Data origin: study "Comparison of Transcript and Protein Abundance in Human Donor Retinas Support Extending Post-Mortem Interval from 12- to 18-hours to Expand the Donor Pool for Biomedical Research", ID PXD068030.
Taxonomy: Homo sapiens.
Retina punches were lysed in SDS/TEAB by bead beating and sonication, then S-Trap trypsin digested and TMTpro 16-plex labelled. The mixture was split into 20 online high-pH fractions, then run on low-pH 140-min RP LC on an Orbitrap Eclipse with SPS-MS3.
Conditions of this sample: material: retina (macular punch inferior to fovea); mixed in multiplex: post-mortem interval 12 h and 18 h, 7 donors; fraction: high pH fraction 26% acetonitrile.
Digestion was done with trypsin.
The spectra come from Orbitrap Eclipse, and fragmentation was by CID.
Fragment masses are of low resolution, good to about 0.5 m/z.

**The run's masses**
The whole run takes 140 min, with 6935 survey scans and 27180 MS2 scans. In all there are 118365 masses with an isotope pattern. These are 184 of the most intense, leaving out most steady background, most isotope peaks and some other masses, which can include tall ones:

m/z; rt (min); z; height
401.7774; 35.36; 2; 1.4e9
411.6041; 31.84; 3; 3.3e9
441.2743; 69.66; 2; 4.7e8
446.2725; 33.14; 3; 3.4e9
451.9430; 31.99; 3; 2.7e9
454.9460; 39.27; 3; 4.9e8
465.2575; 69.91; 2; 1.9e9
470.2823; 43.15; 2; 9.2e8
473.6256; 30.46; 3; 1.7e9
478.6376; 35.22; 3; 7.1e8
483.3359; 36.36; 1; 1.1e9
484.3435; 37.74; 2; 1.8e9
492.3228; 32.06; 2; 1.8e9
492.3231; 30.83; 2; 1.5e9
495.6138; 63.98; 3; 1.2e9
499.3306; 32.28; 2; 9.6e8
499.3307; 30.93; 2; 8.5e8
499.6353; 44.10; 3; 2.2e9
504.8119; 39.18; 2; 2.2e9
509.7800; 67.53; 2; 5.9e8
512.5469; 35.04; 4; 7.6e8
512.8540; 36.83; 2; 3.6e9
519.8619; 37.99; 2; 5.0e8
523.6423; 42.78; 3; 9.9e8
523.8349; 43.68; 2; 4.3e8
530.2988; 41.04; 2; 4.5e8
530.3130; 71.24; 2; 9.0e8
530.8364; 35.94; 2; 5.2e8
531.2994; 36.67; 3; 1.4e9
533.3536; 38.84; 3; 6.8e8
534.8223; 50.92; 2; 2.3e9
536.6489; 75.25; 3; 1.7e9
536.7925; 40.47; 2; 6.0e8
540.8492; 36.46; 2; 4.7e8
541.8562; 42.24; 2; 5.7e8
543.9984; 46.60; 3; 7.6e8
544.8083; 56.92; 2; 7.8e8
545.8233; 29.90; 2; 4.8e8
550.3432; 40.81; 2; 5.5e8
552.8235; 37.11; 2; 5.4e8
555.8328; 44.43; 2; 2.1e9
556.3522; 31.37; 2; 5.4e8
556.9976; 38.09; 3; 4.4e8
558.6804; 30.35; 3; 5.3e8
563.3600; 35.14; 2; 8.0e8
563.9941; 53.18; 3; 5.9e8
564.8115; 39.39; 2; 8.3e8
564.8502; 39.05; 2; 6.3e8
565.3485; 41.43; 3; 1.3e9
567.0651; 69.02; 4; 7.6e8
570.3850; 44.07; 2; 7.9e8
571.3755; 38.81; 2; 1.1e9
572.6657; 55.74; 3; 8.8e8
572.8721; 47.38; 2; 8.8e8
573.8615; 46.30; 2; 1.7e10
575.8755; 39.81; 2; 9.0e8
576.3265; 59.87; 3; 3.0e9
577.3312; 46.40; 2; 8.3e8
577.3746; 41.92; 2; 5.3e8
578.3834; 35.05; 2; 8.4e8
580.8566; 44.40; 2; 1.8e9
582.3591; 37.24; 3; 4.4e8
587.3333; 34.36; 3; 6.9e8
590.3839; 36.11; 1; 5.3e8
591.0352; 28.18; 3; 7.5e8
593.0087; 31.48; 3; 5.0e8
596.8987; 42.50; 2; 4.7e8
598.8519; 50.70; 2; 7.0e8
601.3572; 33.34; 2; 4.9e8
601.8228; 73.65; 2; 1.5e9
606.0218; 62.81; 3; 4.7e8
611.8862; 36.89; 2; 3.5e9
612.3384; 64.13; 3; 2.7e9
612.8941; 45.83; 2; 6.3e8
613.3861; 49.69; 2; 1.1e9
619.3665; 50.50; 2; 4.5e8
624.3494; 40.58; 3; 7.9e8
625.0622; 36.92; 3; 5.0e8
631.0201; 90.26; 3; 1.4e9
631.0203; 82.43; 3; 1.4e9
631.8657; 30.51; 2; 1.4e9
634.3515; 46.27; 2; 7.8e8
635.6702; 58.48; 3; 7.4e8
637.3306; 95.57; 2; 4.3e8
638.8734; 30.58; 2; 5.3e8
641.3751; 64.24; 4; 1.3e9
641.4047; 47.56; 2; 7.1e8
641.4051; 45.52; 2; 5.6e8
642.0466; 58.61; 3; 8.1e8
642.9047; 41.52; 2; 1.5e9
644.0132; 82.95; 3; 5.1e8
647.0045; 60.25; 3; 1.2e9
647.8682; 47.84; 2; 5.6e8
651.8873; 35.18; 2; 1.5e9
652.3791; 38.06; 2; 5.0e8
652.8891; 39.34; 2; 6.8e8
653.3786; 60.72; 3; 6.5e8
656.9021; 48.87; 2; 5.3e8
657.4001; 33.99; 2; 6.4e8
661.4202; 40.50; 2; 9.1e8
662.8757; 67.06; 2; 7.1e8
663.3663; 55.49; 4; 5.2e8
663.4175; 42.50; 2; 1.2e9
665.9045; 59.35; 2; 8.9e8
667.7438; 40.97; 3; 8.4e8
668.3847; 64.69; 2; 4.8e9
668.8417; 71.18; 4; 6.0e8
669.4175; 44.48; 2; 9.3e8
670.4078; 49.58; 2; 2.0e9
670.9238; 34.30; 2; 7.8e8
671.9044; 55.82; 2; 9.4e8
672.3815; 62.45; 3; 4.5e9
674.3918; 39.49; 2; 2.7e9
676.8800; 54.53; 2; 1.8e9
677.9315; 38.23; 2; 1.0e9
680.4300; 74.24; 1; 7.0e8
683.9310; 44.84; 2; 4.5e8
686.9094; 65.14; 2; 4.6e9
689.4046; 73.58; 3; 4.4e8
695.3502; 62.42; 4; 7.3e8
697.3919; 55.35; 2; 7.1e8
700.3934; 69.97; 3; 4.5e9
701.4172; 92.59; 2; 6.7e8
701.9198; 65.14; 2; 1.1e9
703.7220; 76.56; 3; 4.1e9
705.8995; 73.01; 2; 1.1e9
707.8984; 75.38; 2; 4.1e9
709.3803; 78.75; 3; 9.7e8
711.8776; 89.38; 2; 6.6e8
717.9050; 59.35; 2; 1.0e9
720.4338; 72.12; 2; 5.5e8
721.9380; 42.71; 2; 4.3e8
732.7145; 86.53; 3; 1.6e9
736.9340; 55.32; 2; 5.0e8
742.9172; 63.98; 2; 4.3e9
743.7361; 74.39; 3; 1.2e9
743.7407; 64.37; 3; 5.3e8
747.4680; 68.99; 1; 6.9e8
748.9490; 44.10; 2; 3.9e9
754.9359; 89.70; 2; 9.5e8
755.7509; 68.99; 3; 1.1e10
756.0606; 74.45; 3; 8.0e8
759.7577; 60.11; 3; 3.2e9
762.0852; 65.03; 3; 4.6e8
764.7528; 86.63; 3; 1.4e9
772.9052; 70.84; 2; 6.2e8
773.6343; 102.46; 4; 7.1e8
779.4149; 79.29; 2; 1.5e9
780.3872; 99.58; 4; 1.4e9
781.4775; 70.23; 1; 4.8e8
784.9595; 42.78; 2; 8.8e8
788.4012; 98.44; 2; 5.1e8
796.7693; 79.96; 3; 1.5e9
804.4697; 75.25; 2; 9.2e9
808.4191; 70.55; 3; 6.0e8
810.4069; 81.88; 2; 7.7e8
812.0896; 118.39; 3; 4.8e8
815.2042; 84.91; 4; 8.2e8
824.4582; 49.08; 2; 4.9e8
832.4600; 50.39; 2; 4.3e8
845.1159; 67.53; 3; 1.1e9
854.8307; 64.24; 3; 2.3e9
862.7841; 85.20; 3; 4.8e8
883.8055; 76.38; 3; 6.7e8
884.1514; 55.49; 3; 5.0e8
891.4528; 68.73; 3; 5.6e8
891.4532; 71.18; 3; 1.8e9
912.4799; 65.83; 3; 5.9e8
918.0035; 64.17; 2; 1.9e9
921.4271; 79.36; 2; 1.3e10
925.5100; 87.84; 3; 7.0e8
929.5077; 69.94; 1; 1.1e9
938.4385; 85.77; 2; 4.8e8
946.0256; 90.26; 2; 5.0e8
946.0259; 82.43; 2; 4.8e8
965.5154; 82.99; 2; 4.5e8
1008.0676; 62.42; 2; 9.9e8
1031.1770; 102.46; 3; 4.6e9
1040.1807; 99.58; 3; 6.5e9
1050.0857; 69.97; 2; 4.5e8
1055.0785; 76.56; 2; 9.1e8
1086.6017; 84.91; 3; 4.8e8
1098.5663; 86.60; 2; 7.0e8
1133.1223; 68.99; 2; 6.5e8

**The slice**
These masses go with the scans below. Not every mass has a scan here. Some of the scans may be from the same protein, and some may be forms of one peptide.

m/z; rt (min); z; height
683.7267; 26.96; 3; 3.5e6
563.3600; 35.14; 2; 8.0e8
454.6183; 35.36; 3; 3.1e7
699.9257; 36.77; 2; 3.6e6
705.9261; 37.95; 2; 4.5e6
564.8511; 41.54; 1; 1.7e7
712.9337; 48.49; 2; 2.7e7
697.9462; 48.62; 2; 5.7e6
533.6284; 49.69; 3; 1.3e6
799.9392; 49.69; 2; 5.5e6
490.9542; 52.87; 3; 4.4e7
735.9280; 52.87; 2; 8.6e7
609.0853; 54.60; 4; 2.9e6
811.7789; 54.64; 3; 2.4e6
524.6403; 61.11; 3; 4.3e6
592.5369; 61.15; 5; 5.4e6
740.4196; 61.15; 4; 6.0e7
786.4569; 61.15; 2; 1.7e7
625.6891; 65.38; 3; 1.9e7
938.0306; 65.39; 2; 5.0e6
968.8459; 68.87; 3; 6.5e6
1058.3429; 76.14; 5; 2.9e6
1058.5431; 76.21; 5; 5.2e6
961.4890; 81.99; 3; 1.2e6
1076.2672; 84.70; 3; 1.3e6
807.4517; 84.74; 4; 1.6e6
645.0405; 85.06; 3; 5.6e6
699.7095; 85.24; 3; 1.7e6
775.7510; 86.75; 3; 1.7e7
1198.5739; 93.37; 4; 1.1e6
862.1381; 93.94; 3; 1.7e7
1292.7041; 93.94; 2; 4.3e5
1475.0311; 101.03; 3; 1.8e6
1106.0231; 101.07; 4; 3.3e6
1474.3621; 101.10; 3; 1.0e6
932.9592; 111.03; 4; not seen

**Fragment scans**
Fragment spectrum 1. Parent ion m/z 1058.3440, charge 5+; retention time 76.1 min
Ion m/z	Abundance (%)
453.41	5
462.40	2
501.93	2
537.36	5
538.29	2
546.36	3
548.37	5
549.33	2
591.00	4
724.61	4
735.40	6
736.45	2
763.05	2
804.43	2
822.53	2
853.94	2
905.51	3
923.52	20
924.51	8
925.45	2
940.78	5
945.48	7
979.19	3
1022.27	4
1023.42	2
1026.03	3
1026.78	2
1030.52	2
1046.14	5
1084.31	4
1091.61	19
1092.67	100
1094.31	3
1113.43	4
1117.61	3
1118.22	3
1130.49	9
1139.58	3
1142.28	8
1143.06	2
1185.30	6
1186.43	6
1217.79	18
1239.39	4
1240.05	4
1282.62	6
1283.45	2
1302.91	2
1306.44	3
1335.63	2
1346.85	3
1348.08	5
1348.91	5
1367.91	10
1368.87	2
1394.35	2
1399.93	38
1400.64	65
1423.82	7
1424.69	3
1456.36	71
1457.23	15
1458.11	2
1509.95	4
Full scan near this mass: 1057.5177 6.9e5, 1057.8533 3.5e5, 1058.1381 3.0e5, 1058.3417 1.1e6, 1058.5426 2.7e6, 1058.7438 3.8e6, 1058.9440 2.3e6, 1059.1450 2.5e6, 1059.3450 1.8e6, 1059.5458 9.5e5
Proposed peptide: [TMTpro]-TMPTSTPAPPSAEYESSVSEDFLSSVDEENK[TMTpro]ADEAK[TMTpro]PK[TMTpro] (0.98)
Interpreted peaks:
548.37	y2+
591.00	y5++
537.36	b2+
735.40	b4+
822.53	b5+
923.52	b6+
1091.61	b8+
804.43	b5-H2O+
905.51	b6-H2O+
1399.93	y30+++ or b24-H2O++
538.29	b2+ iso1
549.33	y2+ iso1
736.45	b4+ iso1
924.51	b6+ iso1

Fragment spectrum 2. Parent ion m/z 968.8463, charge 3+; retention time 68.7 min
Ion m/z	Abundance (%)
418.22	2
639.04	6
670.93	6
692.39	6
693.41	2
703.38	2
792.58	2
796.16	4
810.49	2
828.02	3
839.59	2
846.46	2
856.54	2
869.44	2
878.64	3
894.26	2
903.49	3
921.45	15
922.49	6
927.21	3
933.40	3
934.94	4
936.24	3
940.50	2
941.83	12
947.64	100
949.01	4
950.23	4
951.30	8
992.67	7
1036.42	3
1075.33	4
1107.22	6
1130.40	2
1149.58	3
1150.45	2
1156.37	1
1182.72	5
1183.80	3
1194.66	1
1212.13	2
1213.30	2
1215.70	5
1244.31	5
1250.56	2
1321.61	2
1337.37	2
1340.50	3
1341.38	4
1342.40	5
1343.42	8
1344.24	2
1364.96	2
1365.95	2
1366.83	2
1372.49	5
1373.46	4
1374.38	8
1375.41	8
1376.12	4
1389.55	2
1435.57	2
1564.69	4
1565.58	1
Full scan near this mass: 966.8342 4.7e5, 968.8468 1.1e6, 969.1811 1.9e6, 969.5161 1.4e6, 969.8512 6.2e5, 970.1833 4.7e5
Proposed peptide: [TMTpro]-IVEM[Oxidation]K[TMTpro]DENATLDGGDVLFTGR (0.99)
Interpreted peaks:
692.39	y6+
921.45	y9+
1036.42	y10+
1149.58	y11+
1321.61	y13+
1435.57	y14+
1564.69	y15+
1244.31	y20++
670.93	b6++
792.58	b8++
828.02	b9++
878.64	b10++
934.94	b11++
992.67	b12++
1107.22	b15++
1213.30	b17++
1365.95	b20++
846.46	y8-H2O+
903.49	y9-H2O+
693.41	y6+ iso1
922.49	y9+ iso1
1150.45	y11+ iso1
1565.58	y15+ iso1

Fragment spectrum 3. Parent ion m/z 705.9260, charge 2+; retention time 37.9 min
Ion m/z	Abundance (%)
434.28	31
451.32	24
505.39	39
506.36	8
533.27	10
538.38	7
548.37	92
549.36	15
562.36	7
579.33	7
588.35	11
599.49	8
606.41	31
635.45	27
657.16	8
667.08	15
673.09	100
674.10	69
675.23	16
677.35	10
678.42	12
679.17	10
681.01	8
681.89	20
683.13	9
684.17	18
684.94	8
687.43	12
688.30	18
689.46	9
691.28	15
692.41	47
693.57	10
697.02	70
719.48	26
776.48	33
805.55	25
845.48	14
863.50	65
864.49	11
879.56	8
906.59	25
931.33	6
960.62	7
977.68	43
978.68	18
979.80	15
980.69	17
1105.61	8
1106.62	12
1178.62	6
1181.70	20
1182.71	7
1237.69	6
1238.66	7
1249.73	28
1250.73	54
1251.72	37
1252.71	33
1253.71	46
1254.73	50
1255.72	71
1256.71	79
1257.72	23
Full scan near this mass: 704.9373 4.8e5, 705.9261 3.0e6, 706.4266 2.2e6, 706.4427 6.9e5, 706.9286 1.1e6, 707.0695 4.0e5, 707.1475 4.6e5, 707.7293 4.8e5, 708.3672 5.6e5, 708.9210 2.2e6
Proposed peptide: [TMTpro]-EATLGSPK[TMTpro] (0.99)
Interpreted peaks:
451.32	y1+
548.37	y2+
635.45	y3+
692.41	y4+
805.55	y5+
906.59	y6+
977.68	y7+
434.28	b1+
505.39	b2+
606.41	b3+
719.48	b4+
776.48	b5+
863.50	b6+
588.35	b3-H2O+
845.48	b6-H2O+
697.02	parent-H2O++
506.36	b2+ iso1
549.36	y2+ iso1
693.57	y4+ iso1
864.49	b6+ iso1
978.68	y7+ iso1

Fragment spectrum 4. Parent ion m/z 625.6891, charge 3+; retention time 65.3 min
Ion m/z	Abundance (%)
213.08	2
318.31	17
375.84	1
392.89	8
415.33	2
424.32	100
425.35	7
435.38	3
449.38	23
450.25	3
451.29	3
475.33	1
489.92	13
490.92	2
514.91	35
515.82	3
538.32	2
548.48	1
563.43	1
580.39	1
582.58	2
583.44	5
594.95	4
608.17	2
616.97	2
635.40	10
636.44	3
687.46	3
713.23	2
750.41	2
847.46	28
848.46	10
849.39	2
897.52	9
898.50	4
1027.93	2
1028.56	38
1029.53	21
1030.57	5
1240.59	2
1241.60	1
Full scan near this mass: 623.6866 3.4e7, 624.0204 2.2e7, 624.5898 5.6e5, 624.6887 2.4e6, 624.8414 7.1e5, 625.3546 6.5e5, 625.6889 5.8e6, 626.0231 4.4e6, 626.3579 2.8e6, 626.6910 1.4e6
Proposed peptide: [TMTpro]-AVPDPLMPDPSK[TMTpro] (0.99)
Interpreted peaks:
451.29	y1+
538.32	y2+
635.40	y3+
318.31	y3++
750.41	y4+
847.46	y5+
424.32	y5++
489.92	y6++
594.95	y8++
475.33	b2+
687.46	b4+
392.89	b5++
897.52	b6+
449.38	b6++
1028.56	b7+
514.91	b7++
636.44	y3+ iso1
848.46	y5+ iso1
898.50	b6+ iso1
1029.53	b7+ iso1

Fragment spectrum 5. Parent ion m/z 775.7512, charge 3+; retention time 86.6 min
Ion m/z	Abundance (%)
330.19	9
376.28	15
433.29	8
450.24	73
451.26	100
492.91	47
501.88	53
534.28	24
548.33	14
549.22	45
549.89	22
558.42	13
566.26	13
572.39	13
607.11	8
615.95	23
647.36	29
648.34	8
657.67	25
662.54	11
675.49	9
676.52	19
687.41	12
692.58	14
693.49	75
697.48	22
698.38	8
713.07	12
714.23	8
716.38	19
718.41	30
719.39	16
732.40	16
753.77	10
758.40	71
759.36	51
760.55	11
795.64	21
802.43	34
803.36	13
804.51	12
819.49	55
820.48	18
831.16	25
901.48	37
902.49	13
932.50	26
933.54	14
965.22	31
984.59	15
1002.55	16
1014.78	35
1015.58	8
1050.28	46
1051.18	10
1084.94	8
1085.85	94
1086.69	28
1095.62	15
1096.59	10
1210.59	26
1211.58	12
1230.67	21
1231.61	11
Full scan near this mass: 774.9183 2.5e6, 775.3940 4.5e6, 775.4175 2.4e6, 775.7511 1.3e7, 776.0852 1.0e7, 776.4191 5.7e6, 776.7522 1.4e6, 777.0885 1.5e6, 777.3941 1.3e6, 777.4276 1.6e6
Proposed peptide: [TMTpro]-APVDDVTLDYLTALHVAAH (0.99)
Interpreted peaks:
534.28	y5+
647.36	y6+
718.41	y7+
819.49	y8+
932.50	y9+
1095.62	y10+
548.33	y10++
1210.59	y11+
662.54	y12++
713.07	y13++
376.28	b1+
572.39	b3+
687.41	b4+
802.43	b5+
901.48	b6+
451.26	b6++
1002.55	b7+
501.88	b7++
1230.67	b9+
615.95	b9++
697.48	b10++
965.22	b15++
1014.78	b16++
1050.28	b17++
1085.85	b18++
984.59	b7-H2O+
607.11	b9-H2O++
795.64	b12-H2O++
831.16	b13-H2O++
648.34	y6+ iso1
719.39	y7+ iso1
803.36	b5+ iso1
820.48	y8+ iso1
902.49	b6+ iso1
933.54	y9+ iso1
1096.59	y10+ iso1
1211.58	y11+ iso1
1231.61	b9+ iso1

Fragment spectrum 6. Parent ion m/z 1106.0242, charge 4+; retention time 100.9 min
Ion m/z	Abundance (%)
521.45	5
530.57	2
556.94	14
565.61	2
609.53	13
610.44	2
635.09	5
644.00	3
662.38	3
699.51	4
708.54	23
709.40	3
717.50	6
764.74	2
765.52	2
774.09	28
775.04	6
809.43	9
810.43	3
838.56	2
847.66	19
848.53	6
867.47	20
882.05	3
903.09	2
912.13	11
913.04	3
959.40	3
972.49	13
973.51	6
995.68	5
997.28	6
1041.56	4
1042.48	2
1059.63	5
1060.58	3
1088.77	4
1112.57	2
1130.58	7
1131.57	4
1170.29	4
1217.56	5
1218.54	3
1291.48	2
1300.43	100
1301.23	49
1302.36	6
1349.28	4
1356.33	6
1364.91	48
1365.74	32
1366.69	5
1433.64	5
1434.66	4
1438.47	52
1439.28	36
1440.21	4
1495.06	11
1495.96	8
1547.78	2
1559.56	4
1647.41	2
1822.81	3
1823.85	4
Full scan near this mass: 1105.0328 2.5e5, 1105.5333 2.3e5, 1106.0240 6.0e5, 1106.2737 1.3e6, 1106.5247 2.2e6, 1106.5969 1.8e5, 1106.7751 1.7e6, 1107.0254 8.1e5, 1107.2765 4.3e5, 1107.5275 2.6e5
Proposed peptide: [TMTpro]-LEDFYSASSELFEPYYGEGGIDGDGDITRPENISAFR (0.99)
Interpreted peaks:
882.05	y16++
995.68	y19++
1088.77	y21++
1170.29	y22++
1300.43	y24++
867.47	y24+++
1364.91	y25++
1438.47	y26++
1495.06	y27++
662.38	b3+
809.43	b4+
972.49	b5+
1059.63	b6+
1130.58	b7+
1217.56	b8+
609.53	b8++
1433.64	b10+
774.09	b11++
847.66	b12++
1822.81	b13+
912.13	b13++
1041.56	b6-H2O+
1112.57	b7-H2O+
556.94	b7-H2O++
810.43	b4+ iso1
973.51	b5+ iso1
1042.48	b6-H2O+ iso1
1060.58	b6+ iso1
1131.57	b7+ iso1
1218.54	b8+ iso1
1434.66	b10+ iso1
1823.85	b13+ iso1

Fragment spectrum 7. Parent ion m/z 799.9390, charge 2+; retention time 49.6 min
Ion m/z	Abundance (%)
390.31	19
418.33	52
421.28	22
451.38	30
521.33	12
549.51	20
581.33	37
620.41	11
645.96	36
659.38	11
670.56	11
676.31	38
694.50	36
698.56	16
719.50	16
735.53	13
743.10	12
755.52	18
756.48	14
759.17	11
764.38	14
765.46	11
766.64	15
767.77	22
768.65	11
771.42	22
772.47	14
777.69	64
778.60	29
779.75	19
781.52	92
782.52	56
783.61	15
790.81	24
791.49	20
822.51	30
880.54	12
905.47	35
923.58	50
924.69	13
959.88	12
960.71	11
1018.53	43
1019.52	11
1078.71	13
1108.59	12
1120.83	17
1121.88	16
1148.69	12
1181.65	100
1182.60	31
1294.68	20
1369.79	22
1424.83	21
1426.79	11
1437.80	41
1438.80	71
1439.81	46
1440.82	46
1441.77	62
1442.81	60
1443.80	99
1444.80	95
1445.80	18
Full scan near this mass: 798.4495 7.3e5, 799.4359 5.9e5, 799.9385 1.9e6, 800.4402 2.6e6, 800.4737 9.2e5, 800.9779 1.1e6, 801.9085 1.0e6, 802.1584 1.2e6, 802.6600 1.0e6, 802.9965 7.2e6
Proposed peptide: [TMTpro]-LYLQTPTSSER (0.99)
Interpreted peaks:
676.31	y6+
905.47	y8+
1018.53	y9+
1181.65	y10+
418.33	b1+
581.33	b2+
694.50	b3+
822.51	b4+
923.58	b5+
1424.83	b10+
390.31	a1+
790.81	parent-H2O++
924.69	b5+ iso1
1019.52	y9+ iso1
1182.60	y10+ iso1

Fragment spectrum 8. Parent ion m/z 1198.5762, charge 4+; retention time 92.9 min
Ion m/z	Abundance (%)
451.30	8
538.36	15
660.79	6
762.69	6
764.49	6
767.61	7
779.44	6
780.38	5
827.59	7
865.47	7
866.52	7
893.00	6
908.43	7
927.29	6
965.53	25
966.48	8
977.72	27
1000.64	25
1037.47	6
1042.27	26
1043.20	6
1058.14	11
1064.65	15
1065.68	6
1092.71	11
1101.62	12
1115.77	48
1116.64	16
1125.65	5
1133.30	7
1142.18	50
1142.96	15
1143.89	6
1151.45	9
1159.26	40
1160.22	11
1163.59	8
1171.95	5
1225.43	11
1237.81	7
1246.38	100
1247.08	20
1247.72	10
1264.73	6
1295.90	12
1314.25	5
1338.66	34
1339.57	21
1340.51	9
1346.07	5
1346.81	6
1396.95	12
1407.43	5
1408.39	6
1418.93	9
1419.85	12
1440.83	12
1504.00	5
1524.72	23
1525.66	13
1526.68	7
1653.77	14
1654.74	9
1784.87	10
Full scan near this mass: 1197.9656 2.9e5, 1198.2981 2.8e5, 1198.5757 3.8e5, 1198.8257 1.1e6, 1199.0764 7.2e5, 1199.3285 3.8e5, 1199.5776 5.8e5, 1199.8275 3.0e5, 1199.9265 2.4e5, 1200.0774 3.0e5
Proposed peptide: [TMTpro]-MESQQESTLWEMQSDSVSSSFEPTMSATTTVVGEQISK[TMTpro] (0.99)
Interpreted peaks:
451.30	y1+
538.36	y2+
779.44	y4+
965.53	y6+
1064.65	y7+
1163.59	y8+
1264.73	y9+
977.72	y16++
1042.27	y17++
1115.77	y18++
1159.26	y19++
1246.38	y21++
1295.90	y22++
1396.95	y24++
908.43	b5+
1037.47	b6+
1225.43	b8+
1338.66	b9+
1524.72	b10+
1653.77	b11+
1784.87	b12+
1000.64	b14++
1058.14	b15++
1101.62	b16++
1419.85	b22++
1247.72	y9-NH3+
1346.07	b21-H2O++
966.48	y6+ iso1
1065.68	y7+ iso1
1339.57	b9+ iso1
1525.66	b10+ iso1
1654.74	b11+ iso1

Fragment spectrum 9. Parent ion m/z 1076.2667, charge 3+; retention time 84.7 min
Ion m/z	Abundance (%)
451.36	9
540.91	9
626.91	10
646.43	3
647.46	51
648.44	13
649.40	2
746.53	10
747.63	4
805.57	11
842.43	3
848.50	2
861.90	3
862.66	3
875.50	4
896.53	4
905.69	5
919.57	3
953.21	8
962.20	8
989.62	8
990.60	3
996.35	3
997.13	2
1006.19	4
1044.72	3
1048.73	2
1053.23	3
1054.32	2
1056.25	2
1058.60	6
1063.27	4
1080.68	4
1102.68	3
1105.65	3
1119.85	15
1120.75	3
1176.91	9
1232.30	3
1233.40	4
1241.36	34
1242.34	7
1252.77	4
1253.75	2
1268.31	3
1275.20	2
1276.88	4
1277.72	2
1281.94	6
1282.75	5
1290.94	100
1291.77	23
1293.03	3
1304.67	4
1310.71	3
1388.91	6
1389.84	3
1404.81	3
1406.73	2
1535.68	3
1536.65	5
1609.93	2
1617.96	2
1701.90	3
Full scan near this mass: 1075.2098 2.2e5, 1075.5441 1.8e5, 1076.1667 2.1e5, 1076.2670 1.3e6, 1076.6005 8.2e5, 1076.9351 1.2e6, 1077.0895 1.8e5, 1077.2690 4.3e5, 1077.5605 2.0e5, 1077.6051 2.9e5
Proposed peptide: [TMTpro]-DK[TMTpro]LDGN[Deamidated]ELDLSLSDLNEVPVK[TMTpro] (0.95)
Interpreted peaks:
451.36	y1+
647.46	y3+
746.53	y4+
875.50	y5+
989.62	y6+
1102.68	y7+
1304.67	y9+
1617.96	y12+
1080.68	b4+
540.91	b4++
1252.77	b6+
626.91	b6++
1609.93	b9+
805.57	b9++
861.90	b10++
905.69	b11++
962.20	b12++
1063.27	b14++
1119.85	b15++
1176.91	b16++
1241.36	b17++
1290.94	b18++
1388.91	b20++
896.53	b11-H2O++
953.21	b12-H2O++
648.44	y3+ iso1
747.63	y4+ iso1
990.60	y6+ iso1
1253.75	b6+ iso1

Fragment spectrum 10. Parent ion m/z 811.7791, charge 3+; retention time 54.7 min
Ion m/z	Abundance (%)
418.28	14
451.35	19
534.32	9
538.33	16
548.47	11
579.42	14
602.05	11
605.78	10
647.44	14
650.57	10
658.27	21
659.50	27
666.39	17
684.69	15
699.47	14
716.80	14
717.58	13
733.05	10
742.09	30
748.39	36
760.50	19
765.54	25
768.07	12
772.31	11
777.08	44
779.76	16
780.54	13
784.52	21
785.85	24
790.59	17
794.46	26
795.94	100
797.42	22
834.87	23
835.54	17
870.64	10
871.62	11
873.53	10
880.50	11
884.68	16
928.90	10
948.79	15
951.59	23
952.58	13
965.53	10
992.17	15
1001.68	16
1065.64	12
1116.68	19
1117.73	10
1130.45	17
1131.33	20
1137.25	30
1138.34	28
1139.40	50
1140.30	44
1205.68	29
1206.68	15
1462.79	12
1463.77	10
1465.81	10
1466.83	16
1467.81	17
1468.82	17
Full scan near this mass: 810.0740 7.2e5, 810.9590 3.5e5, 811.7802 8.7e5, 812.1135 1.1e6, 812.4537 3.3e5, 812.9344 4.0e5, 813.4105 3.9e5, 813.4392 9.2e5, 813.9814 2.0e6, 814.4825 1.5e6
Proposed peptide: [TMTpro]-SAALLLQN[Deamidated]DHNADVQSK[TMTpro] (0.95)
Interpreted peaks:
451.35	y1+
538.33	y2+
666.39	y3+
765.54	y4+
880.50	y5+
951.59	y6+
1065.64	y7+
602.05	y8++
659.50	y9++
716.80	y10++
534.32	b3+
647.44	b4+
760.50	b5+
873.53	b6+
1001.68	b7+
1116.68	b8+
742.09	b11++
834.87	b13++
884.68	b14++
948.79	b15++
992.17	b16++
733.05	b11-H2O++
952.58	y6+ iso1
1117.73	b8+ iso1

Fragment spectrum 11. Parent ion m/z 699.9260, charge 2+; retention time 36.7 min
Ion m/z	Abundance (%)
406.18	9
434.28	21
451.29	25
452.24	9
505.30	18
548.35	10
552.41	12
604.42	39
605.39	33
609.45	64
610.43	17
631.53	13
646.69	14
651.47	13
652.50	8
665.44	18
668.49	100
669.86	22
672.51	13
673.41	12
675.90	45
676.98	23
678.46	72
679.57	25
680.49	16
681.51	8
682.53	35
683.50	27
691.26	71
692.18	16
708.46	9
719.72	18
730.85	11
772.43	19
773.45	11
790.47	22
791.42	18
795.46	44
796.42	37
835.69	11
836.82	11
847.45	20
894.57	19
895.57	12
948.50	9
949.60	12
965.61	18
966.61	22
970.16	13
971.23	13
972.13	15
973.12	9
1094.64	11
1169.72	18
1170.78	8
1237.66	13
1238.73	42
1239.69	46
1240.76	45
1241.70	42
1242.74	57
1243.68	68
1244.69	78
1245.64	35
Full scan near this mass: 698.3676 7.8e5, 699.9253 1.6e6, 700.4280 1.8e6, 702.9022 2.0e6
Proposed peptide: [TMTpro]-EAVSVGTK[TMTpro] (0.99)
Interpreted peaks:
451.29	y1+
552.41	y2+
609.45	y3+
708.46	y4+
795.46	y5+
894.57	y6+
965.61	y7+
434.28	b1+
505.30	b2+
604.42	b3+
790.47	b5+
847.45	b6+
948.50	b7+
772.43	b5-H2O+
406.18	a1+
452.24	y1+ iso1
610.43	y3+ iso1
773.45	b5-H2O+ iso1
895.57	y6+ iso1

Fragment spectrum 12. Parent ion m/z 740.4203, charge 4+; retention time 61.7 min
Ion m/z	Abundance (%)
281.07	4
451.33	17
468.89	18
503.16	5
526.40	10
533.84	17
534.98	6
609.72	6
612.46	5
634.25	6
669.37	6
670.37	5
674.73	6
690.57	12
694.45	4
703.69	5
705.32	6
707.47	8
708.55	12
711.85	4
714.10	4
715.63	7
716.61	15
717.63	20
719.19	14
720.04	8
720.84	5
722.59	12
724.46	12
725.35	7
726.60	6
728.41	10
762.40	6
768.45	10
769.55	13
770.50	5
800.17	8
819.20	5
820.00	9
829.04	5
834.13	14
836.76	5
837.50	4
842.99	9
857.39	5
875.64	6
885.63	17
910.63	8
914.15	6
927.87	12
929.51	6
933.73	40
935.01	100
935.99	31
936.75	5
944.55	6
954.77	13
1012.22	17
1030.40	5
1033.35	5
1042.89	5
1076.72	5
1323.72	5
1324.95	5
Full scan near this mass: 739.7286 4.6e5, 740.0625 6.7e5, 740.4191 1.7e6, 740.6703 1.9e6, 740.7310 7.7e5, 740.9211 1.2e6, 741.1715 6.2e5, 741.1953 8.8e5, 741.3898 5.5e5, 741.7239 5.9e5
Proposed peptide: [TMTpro]-SIQEIQELDK[TMTpro]DDESLRK[TMTpro] (0.95)
Interpreted peaks:
451.33	y1+
468.89	y5++
526.40	y6++
800.17	y8++
533.84	y8+++
914.15	y10++
1042.89	y12++
762.40	b4+
875.64	b5+
954.77	b11++
1012.22	b12++
1076.72	b13++

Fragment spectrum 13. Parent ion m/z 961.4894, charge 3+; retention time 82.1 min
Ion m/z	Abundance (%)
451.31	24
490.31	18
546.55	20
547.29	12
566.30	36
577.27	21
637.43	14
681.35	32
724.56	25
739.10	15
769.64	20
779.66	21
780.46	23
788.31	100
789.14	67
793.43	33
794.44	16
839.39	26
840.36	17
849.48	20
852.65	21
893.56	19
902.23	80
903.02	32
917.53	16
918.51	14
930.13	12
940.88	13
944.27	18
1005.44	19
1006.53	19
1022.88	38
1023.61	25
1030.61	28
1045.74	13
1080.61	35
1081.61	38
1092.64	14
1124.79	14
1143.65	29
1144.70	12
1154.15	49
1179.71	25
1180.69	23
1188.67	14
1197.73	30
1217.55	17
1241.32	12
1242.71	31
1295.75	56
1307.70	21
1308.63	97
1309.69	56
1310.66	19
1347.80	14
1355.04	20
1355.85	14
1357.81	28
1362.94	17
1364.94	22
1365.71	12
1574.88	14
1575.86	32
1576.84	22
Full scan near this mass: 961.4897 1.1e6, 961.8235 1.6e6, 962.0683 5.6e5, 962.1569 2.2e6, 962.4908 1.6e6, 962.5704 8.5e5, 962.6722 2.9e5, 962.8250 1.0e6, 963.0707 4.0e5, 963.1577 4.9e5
Proposed peptide: [TMTpro]-QISC[Carbamidomethyl]PDSSEPAVQVQLDFSTLTR (0.99)
Interpreted peaks:
490.31	y4+
577.27	y5+
724.56	y6+
839.39	y7+
1080.61	y9+
1179.71	y10+
1307.70	y11+
1574.88	y14+
1045.74	y19++
546.55	b2+
793.43	b4+
1005.44	b6+
1092.64	b7+
1308.63	b9+
739.10	b11++
1575.86	b12+
902.23	b14++
1022.88	b16++
1355.04	b22++
788.31	y14++ or b12++
852.65	y15++ or b13++
794.44	b4+ iso1
840.36	y7+ iso1
1180.69	y10+ iso1
1309.69	b9+ iso1
1576.84	b12+ iso1

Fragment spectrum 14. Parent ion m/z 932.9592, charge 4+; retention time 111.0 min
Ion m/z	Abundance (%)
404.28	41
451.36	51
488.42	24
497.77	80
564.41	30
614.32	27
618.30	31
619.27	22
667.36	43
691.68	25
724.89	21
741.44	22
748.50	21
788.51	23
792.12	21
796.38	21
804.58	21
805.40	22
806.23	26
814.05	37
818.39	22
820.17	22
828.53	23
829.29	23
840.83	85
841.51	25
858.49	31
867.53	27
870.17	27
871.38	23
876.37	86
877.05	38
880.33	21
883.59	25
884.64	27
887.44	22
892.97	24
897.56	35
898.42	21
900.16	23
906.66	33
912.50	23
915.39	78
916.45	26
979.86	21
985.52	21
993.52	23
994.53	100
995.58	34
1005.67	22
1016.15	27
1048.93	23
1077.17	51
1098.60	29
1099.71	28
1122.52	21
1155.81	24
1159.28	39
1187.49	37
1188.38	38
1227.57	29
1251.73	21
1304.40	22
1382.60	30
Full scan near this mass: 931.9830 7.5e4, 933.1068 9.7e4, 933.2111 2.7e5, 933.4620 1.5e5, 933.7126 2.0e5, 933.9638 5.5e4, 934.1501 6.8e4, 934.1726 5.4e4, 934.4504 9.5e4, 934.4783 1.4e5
Proposed peptide: [TMTpro]-VLTC[Trioxidation]TDLEQGPNFFLDFENAQPTESEK[TMTpro] (0.85)
Interpreted peaks:
451.36	y1+
667.36	y3+
796.38	y4+
897.56	y5+
994.53	y6+
497.77	y6++
1122.52	y7+
906.66	y13++
979.86	y14++
1159.28	y17++
1187.49	y18++
1251.73	y19++
404.28	b1+
618.30	b3+
985.52	b6+
1098.60	b7+
1227.57	b8+
1016.15	b15++
1304.40	b20++
877.05	b13-H2O++
741.44	a4+
898.42	y5+ iso1
995.58	y6+ iso1

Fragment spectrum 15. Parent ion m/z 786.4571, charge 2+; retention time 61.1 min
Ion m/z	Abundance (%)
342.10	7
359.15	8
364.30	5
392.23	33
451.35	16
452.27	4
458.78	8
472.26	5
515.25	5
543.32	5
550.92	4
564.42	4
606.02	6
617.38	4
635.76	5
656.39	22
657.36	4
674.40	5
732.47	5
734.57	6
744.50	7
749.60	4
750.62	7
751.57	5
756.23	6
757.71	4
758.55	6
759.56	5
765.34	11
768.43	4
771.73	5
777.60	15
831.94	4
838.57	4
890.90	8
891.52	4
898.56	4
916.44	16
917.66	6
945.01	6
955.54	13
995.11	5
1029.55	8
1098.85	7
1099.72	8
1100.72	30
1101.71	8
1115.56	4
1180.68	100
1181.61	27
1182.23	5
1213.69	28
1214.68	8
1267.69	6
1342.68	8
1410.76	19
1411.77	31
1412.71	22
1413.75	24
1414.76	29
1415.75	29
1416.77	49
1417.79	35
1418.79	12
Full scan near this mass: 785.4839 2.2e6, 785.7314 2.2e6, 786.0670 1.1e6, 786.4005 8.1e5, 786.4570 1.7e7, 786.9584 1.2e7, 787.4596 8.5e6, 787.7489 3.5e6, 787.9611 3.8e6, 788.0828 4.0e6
Proposed peptide: [TMTpro]-SPQGLELALPSR (0.99)
Interpreted peaks:
359.15	y3+
472.26	y4+
543.32	y5+
955.54	y9+
1180.68	y11+
392.23	b1+
617.38	b3+
674.40	b4+
916.44	b6+
1029.55	b7+
1100.72	b8+
1213.69	b9+
342.10	y3-NH3+
768.43	y7-NH3+
364.30	a1+
656.39	y6+ or b4-H2O+
777.60	parent-H2O++
1101.71	b8+ iso1
1181.61	y11+ iso1
1214.68	b9+ iso1

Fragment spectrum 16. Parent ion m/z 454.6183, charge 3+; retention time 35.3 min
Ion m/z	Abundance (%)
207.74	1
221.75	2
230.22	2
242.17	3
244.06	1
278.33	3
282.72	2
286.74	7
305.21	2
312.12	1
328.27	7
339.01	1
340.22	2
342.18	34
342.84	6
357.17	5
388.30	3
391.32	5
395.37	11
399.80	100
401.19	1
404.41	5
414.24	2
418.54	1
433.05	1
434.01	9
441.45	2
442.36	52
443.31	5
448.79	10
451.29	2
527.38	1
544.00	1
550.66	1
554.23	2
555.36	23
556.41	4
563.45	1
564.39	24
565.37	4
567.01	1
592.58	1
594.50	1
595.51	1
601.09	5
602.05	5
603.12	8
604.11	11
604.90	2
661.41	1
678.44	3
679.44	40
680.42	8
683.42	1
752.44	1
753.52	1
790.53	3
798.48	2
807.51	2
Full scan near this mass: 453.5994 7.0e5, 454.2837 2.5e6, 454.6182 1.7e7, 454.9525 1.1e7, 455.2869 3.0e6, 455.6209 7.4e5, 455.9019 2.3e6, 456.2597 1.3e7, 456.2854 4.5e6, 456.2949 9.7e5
Proposed peptide: [TMTpro]-HLGAN[Deamidated]IK[TMTpro] (0.55); alternatively [TMTpro]-HLGN[Deamidated]AIK[TMTpro] (0.15)
Interpreted peaks for the leading candidate:
451.29	y1+
564.39	y2+
679.44	y3+
807.51	y5+
404.41	y5++
442.36	b1+
221.75	b1++
555.36	b2+
278.33	b2++
342.18	b4++
798.48	b5+
399.80	b5++
395.37	y5-H2O++
448.79	parent-H2O+++
443.31	b1+ iso1
556.41	b2+ iso1
565.37	y2+ iso1
680.42	y3+ iso1

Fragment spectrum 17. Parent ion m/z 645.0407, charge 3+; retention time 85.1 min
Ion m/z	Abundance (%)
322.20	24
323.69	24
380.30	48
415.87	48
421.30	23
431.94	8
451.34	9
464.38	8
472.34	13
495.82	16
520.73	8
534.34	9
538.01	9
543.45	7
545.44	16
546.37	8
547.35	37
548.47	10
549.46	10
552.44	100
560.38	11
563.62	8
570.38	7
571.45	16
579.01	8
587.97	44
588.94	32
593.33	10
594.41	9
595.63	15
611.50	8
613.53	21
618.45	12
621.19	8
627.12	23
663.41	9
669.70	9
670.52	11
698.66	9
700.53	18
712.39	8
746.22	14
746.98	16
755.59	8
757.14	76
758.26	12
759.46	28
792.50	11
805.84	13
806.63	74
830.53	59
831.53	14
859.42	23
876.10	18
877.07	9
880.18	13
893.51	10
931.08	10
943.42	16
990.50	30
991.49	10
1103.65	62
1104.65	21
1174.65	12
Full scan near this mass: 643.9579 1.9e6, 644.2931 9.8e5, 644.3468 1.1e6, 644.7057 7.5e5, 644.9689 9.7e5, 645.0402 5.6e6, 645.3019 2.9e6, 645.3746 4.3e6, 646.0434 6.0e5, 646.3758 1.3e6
Proposed peptide: [TMTpro]-NQVIAPLTEELVFR (0.99)
Interpreted peaks:
322.20	y2+
421.30	y3+
534.34	y4+
663.41	y5+
792.50	y6+
893.51	y7+
1103.65	y9+
552.44	y9++
1174.65	y10+
587.97	y10++
547.35	b2+
759.46	b4+
380.30	b4++
830.53	b5+
415.87	b5++
464.38	b6++
571.45	b8++
700.53	b10++
757.14	b11++
806.63	b12++
880.18	b13++
543.45	y9-H2O++
579.01	y10-H2O++
627.12	b9-H2O++
618.45	a3+
548.47	b2+ iso1
831.53	b5+ iso1
1104.65	y9+ iso1

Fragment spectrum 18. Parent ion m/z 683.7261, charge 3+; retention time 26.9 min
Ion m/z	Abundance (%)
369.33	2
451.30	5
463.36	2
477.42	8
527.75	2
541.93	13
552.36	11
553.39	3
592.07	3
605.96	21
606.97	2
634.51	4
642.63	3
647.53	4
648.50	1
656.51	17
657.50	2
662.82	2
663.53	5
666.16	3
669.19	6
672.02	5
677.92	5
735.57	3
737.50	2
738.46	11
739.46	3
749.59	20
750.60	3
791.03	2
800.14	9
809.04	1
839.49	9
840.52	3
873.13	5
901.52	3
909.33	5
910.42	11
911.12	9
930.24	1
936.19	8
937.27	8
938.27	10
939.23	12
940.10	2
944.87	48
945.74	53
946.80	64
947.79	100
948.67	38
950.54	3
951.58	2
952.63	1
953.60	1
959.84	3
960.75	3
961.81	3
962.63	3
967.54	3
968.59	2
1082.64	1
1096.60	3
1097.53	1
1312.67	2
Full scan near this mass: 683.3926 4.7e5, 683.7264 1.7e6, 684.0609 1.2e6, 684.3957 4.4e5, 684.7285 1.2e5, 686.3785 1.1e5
Proposed peptide: [TMTpro]-K[TMTpro]SEEQTGETK[TMTpro] (0.99)
Interpreted peaks:
451.30	y1+
552.36	y2+
738.46	y4+
839.49	y5+
967.54	y6+
1096.60	y7+
1312.67	y9+
369.33	b1++
953.60	b3+
477.42	b3++
1082.64	b4+
541.93	b4++
605.96	b5++
656.51	b6++
749.59	b8++
800.14	b9++
663.53	y3-H2O+
950.54	y6-NH3+
791.03	b9-H2O++
677.92	parent-H2O+++
553.39	y2+ iso1
739.46	y4+ iso1
840.52	y5+ iso1
951.58	y6-NH3+ iso1
968.59	y6+ iso1
1097.53	y7+ iso1

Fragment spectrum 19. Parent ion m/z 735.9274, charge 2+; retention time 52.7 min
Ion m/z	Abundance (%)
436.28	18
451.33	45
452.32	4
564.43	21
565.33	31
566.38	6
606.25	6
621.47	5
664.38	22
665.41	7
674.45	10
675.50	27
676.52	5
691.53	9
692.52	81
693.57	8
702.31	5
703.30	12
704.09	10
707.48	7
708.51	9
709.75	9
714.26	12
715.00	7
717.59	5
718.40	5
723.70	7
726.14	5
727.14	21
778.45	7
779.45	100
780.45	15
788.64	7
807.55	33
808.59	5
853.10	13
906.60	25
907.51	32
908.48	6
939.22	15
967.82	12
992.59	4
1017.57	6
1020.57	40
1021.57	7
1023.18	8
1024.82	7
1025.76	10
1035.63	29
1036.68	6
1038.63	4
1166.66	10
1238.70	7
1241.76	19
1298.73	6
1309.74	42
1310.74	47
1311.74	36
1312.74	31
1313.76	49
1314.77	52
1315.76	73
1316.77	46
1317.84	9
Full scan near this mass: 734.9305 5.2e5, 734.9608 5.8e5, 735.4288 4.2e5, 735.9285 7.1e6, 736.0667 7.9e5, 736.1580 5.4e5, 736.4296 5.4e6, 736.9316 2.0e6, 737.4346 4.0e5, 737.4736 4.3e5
Proposed peptide: [TMTpro]-MEVDQLK[TMTpro] (0.99)
Interpreted peaks:
451.33	y1+
564.43	y2+
692.52	y3+
807.55	y4+
906.60	y5+
1035.63	y6+
436.28	b1+
565.33	b2+
664.38	b3+
779.45	b4+
907.51	b5+
1020.57	b6+
674.45	y3-H2O+
675.50	y3-NH3+
1017.57	y6-H2O+
992.59	a6+
727.14	parent-H2O++
452.32	y1+ iso1
566.38	b2+ iso1
665.41	b3+ iso1
676.52	y3-NH3+ iso1
693.57	y3+ iso1
780.45	b4+ iso1
808.59	y4+ iso1
908.48	b5+ iso1
1021.57	b6+ iso1
1036.68	y6+ iso1

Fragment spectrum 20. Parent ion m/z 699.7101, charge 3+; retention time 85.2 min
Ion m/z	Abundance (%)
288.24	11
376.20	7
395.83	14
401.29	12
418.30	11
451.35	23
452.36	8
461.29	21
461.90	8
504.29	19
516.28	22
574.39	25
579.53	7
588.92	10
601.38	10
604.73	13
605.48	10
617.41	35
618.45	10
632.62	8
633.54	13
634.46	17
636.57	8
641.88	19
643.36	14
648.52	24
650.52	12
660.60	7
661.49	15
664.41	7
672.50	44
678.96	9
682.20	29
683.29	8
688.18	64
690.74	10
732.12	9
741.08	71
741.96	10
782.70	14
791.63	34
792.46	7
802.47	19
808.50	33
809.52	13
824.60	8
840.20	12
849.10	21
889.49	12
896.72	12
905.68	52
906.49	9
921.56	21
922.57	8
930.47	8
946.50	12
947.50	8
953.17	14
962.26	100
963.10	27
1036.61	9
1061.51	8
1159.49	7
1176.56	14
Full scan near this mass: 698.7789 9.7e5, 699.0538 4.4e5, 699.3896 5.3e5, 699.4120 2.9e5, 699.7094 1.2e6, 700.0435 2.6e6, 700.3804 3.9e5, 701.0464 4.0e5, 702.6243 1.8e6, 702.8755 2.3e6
Proposed peptide: [TMTpro]-IGVSFIDDGSNATDLLR (0.99)
Interpreted peaks:
288.24	y2+
401.29	y3+
516.28	y4+
617.41	y5+
802.47	y7+
889.49	y8+
946.50	y9+
1061.51	y10+
1176.56	y11+
588.92	y11++
418.30	b1+
574.39	b3+
661.49	b4+
808.50	b5+
921.56	b6+
1036.61	b7+
648.52	b10++
741.08	b12++
791.63	b13++
849.10	b14++
905.68	b15++
962.26	b16++
1159.49	y11-NH3+
636.57	y12-H2O++
643.36	b4-H2O+
732.12	b12-H2O++
953.17	b16-H2O++
618.45	y5+ iso1
809.52	b5+ iso1
922.57	b6+ iso1
947.50	y9+ iso1

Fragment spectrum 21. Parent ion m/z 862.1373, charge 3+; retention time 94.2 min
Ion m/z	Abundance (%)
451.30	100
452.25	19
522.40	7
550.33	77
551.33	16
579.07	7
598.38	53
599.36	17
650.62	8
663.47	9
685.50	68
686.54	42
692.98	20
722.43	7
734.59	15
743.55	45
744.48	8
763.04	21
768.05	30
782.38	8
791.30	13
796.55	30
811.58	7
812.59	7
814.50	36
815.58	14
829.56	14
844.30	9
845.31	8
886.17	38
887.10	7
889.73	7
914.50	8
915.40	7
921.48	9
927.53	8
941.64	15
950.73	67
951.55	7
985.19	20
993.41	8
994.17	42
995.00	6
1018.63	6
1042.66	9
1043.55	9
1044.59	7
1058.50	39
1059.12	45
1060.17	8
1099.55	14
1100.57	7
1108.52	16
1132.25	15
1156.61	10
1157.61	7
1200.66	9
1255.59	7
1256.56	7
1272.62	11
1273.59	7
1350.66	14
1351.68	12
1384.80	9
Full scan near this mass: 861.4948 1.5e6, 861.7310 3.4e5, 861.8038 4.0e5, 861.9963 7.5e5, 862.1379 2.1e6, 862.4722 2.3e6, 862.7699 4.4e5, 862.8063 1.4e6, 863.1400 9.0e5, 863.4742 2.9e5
Proposed peptide: [TMTpro]-SSAPGPLELDLTGDLESFK[TMTpro] (0.99)
Interpreted peaks:
451.30	y1+
598.38	y2+
685.50	y3+
814.50	y4+
927.53	y5+
1042.66	y6+
1099.55	y7+
1200.66	y8+
550.33	b3+
914.50	b7+
1156.61	b9+
579.07	b9++
1384.80	b11+
692.98	b11++
743.55	b12++
829.56	b14++
886.17	b15++
950.73	b16++
994.17	b17++
796.55	y4-H2O+
734.59	b12-H2O++
985.19	b17-H2O++
1058.50	b18-H2O++
763.04	b13-H2O++ or y11-NH3++
452.25	y1+ iso1
551.33	b3+ iso1
599.36	y2+ iso1
815.58	y4+ iso1
1100.57	y7+ iso1
1157.61	b9+ iso1

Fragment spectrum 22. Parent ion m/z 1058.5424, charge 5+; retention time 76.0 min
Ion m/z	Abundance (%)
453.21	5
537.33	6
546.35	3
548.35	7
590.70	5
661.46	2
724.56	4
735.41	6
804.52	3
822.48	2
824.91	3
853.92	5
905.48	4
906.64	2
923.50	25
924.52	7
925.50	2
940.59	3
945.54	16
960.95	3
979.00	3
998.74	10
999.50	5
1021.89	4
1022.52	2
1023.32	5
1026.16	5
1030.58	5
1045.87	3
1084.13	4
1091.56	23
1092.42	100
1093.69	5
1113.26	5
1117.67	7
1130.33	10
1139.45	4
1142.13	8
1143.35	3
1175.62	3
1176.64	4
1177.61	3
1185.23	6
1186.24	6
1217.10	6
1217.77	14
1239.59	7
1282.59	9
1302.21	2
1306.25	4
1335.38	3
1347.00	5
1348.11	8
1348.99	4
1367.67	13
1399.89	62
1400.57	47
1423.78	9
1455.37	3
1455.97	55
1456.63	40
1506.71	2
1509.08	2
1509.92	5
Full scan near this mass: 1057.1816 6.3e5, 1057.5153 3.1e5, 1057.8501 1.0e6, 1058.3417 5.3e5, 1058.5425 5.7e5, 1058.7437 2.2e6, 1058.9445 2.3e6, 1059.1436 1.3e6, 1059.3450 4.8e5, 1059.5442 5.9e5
Proposed peptide: [TMTpro]-TMPTSTPAPPSAEYESSVSEDFLSSVDEENK[TMTpro]ADEAK[TMTpro]PK[TMTpro] isolated at M+1 (0.95)
Interpreted peaks:
548.35	y2+
1142.13	y23+++
1282.59	y26+++
1367.67	y29+++
1423.78	y31+++
1455.97	y32+++
537.33	b2+
735.41	b4+
822.48	b5+
923.50	b6+
1091.56	b8+
804.52	b5-H2O+
905.48	b6-H2O+
1399.89	y30+++ or b24-H2O++
906.64	b6-H2O+ iso1
924.52	b6+ iso1

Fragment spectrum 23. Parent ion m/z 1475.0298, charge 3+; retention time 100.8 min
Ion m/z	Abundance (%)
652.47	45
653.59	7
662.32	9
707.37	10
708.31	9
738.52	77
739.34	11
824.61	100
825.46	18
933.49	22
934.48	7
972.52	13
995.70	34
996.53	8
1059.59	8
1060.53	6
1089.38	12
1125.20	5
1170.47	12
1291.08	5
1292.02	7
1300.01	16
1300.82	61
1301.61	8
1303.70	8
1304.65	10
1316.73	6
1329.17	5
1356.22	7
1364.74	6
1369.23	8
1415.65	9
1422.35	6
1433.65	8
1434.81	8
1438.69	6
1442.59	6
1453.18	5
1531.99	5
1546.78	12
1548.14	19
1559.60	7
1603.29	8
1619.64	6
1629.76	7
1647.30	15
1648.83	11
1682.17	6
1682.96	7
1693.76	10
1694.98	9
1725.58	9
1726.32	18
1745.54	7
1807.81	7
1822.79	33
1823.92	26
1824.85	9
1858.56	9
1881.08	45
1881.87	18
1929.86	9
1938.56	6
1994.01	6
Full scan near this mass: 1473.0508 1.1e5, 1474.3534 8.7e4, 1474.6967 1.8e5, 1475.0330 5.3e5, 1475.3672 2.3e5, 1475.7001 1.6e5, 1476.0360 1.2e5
Proposed peptide: [TMTpro]-LEDFYSASSELFEPYYGEGGIDGDGDITRPENISAFR isolated at M+2 (0.85)
Interpreted peaks:
707.37	y6+
933.49	y8+
1303.70	y11+
652.47	y11++
738.52	y13++
824.61	y15++
995.70	y19++
1170.47	y22++
1300.01	y24++
1364.74	y25++
1725.58	y32++
662.32	b3+
972.52	b5+
1059.59	b6+
1304.65	b9+
1433.65	b10+
1546.78	b11+
1693.76	b12+
1822.79	b13+
1629.76	y15-H2O+
1291.08	y24-H2O++
1415.65	b10-H2O+
934.48	y8+ iso1
1060.53	b6+ iso1
1434.81	b10+ iso1
1823.92	b13+ iso1

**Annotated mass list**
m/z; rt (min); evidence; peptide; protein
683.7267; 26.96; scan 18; [TMTpro]-K[TMTpro]SEEQTGETK[TMTpro]; ANK2
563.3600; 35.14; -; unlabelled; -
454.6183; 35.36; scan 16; [TMTpro]-HLGAN[Deamidated]IK[TMTpro] (uncertain); -
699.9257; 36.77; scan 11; [TMTpro]-EAVSVGTK[TMTpro]; ANK2
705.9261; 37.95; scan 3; [TMTpro]-EATLGSPK[TMTpro]; ANK2
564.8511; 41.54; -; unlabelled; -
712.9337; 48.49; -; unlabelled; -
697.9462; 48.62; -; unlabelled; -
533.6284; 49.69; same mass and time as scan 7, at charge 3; [TMTpro]-LYLQTPTSSER; ANK2
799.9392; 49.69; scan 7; [TMTpro]-LYLQTPTSSER; ANK2
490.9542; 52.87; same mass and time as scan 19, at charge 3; [TMTpro]-MEVDQLK[TMTpro]; GNGT1
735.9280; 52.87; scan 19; [TMTpro]-MEVDQLK[TMTpro]; GNGT1
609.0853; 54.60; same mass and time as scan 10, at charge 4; [TMTpro]-SAALLLQN[Deamidated]DHNADVQSK[TMTpro]; ANK2
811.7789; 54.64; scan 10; [TMTpro]-SAALLLQN[Deamidated]DHNADVQSK[TMTpro]; ANK2
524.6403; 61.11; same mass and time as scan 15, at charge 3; [TMTpro]-SPQGLELALPSR; ANK2
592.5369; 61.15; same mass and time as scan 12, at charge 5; [TMTpro]-SIQEIQELDK[TMTpro]DDESLRK[TMTpro]; ARHGDIA
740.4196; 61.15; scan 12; [TMTpro]-SIQEIQELDK[TMTpro]DDESLRK[TMTpro]; ARHGDIA
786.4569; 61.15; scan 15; [TMTpro]-SPQGLELALPSR; ANK2
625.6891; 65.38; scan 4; [TMTpro]-AVPDPLMPDPSK[TMTpro]; PRKRA
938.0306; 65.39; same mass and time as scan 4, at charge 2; [TMTpro]-AVPDPLMPDPSK[TMTpro]; PRKRA
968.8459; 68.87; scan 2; [TMTpro]-IVEM[Oxidation]K[TMTpro]DENATLDGGDVLFTGR; DDAH1
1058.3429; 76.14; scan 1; [TMTpro]-TMPTSTPAPPSAEYESSVSEDFLSSVDEENK[TMTpro]ADEAK[TMTpro]PK[TMTpro]; ANK2
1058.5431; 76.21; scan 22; [TMTpro]-TMPTSTPAPPSAEYESSVSEDFLSSVDEENK[TMTpro]ADEAK[TMTpro]PK[TMTpro] isolated at M+1; ANK2
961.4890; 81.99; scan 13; [TMTpro]-QISC[Carbamidomethyl]PDSSEPAVQVQLDFSTLTR; ANK2
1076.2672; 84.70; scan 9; [TMTpro]-DK[TMTpro]LDGN[Deamidated]ELDLSLSDLNEVPVK[TMTpro]; LRRC59
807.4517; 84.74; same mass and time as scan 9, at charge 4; [TMTpro]-DK[TMTpro]LDGN[Deamidated]ELDLSLSDLNEVPVK[TMTpro]; LRRC59
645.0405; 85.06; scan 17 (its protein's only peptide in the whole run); [TMTpro]-NQVIAPLTEELVFR; RCE1 (rests on one peptide)
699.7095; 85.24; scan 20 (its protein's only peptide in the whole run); [TMTpro]-IGVSFIDDGSNATDLLR; RBM45 (rests on one peptide)
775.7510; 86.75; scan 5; [TMTpro]-APVDDVTLDYLTALHVAAH; ANK2
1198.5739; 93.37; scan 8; [TMTpro]-MESQQESTLWEMQSDSVSSSFEPTMSATTTVVGEQISK[TMTpro]; ANK2
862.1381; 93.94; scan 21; [TMTpro]-SSAPGPLELDLTGDLESFK[TMTpro]; ARHGDIA
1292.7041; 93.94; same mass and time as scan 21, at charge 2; [TMTpro]-SSAPGPLELDLTGDLESFK[TMTpro]; ARHGDIA
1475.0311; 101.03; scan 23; [TMTpro]-LEDFYSASSELFEPYYGEGGIDGDGDITRPENISAFR isolated at M+2; CMTR1
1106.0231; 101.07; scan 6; [TMTpro]-LEDFYSASSELFEPYYGEGGIDGDGDITRPENISAFR; CMTR1
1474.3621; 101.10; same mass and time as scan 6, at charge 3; [TMTpro]-LEDFYSASSELFEPYYGEGGIDGDGDITRPENISAFR; CMTR1
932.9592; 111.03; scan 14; [TMTpro]-VLTC[Trioxidation]TDLEQGPNFFLDFENAQPTESEK[TMTpro]; CYRIB

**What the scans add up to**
- Scans 1, 3, 5, 7, 8, 10, 11, 13, 15, 18 and 22: 10 peptides of Ankyrin-2 (ANK2, Q01484). These scans cover residues 207-223, 356-374, 2253-2262, 2310-2317, 2405-2416, 2995-3032, 3216-3223, 3241-3263, 3308-3345 and 3810-3820 of its 3957 residues.
- Scans 12 and 21: 2 peptides of Rho GDP-dissociation inhibitor 1 (ARHGDIA, P52565). These scans cover residues 34-50 and 80-98 of its 204 residues.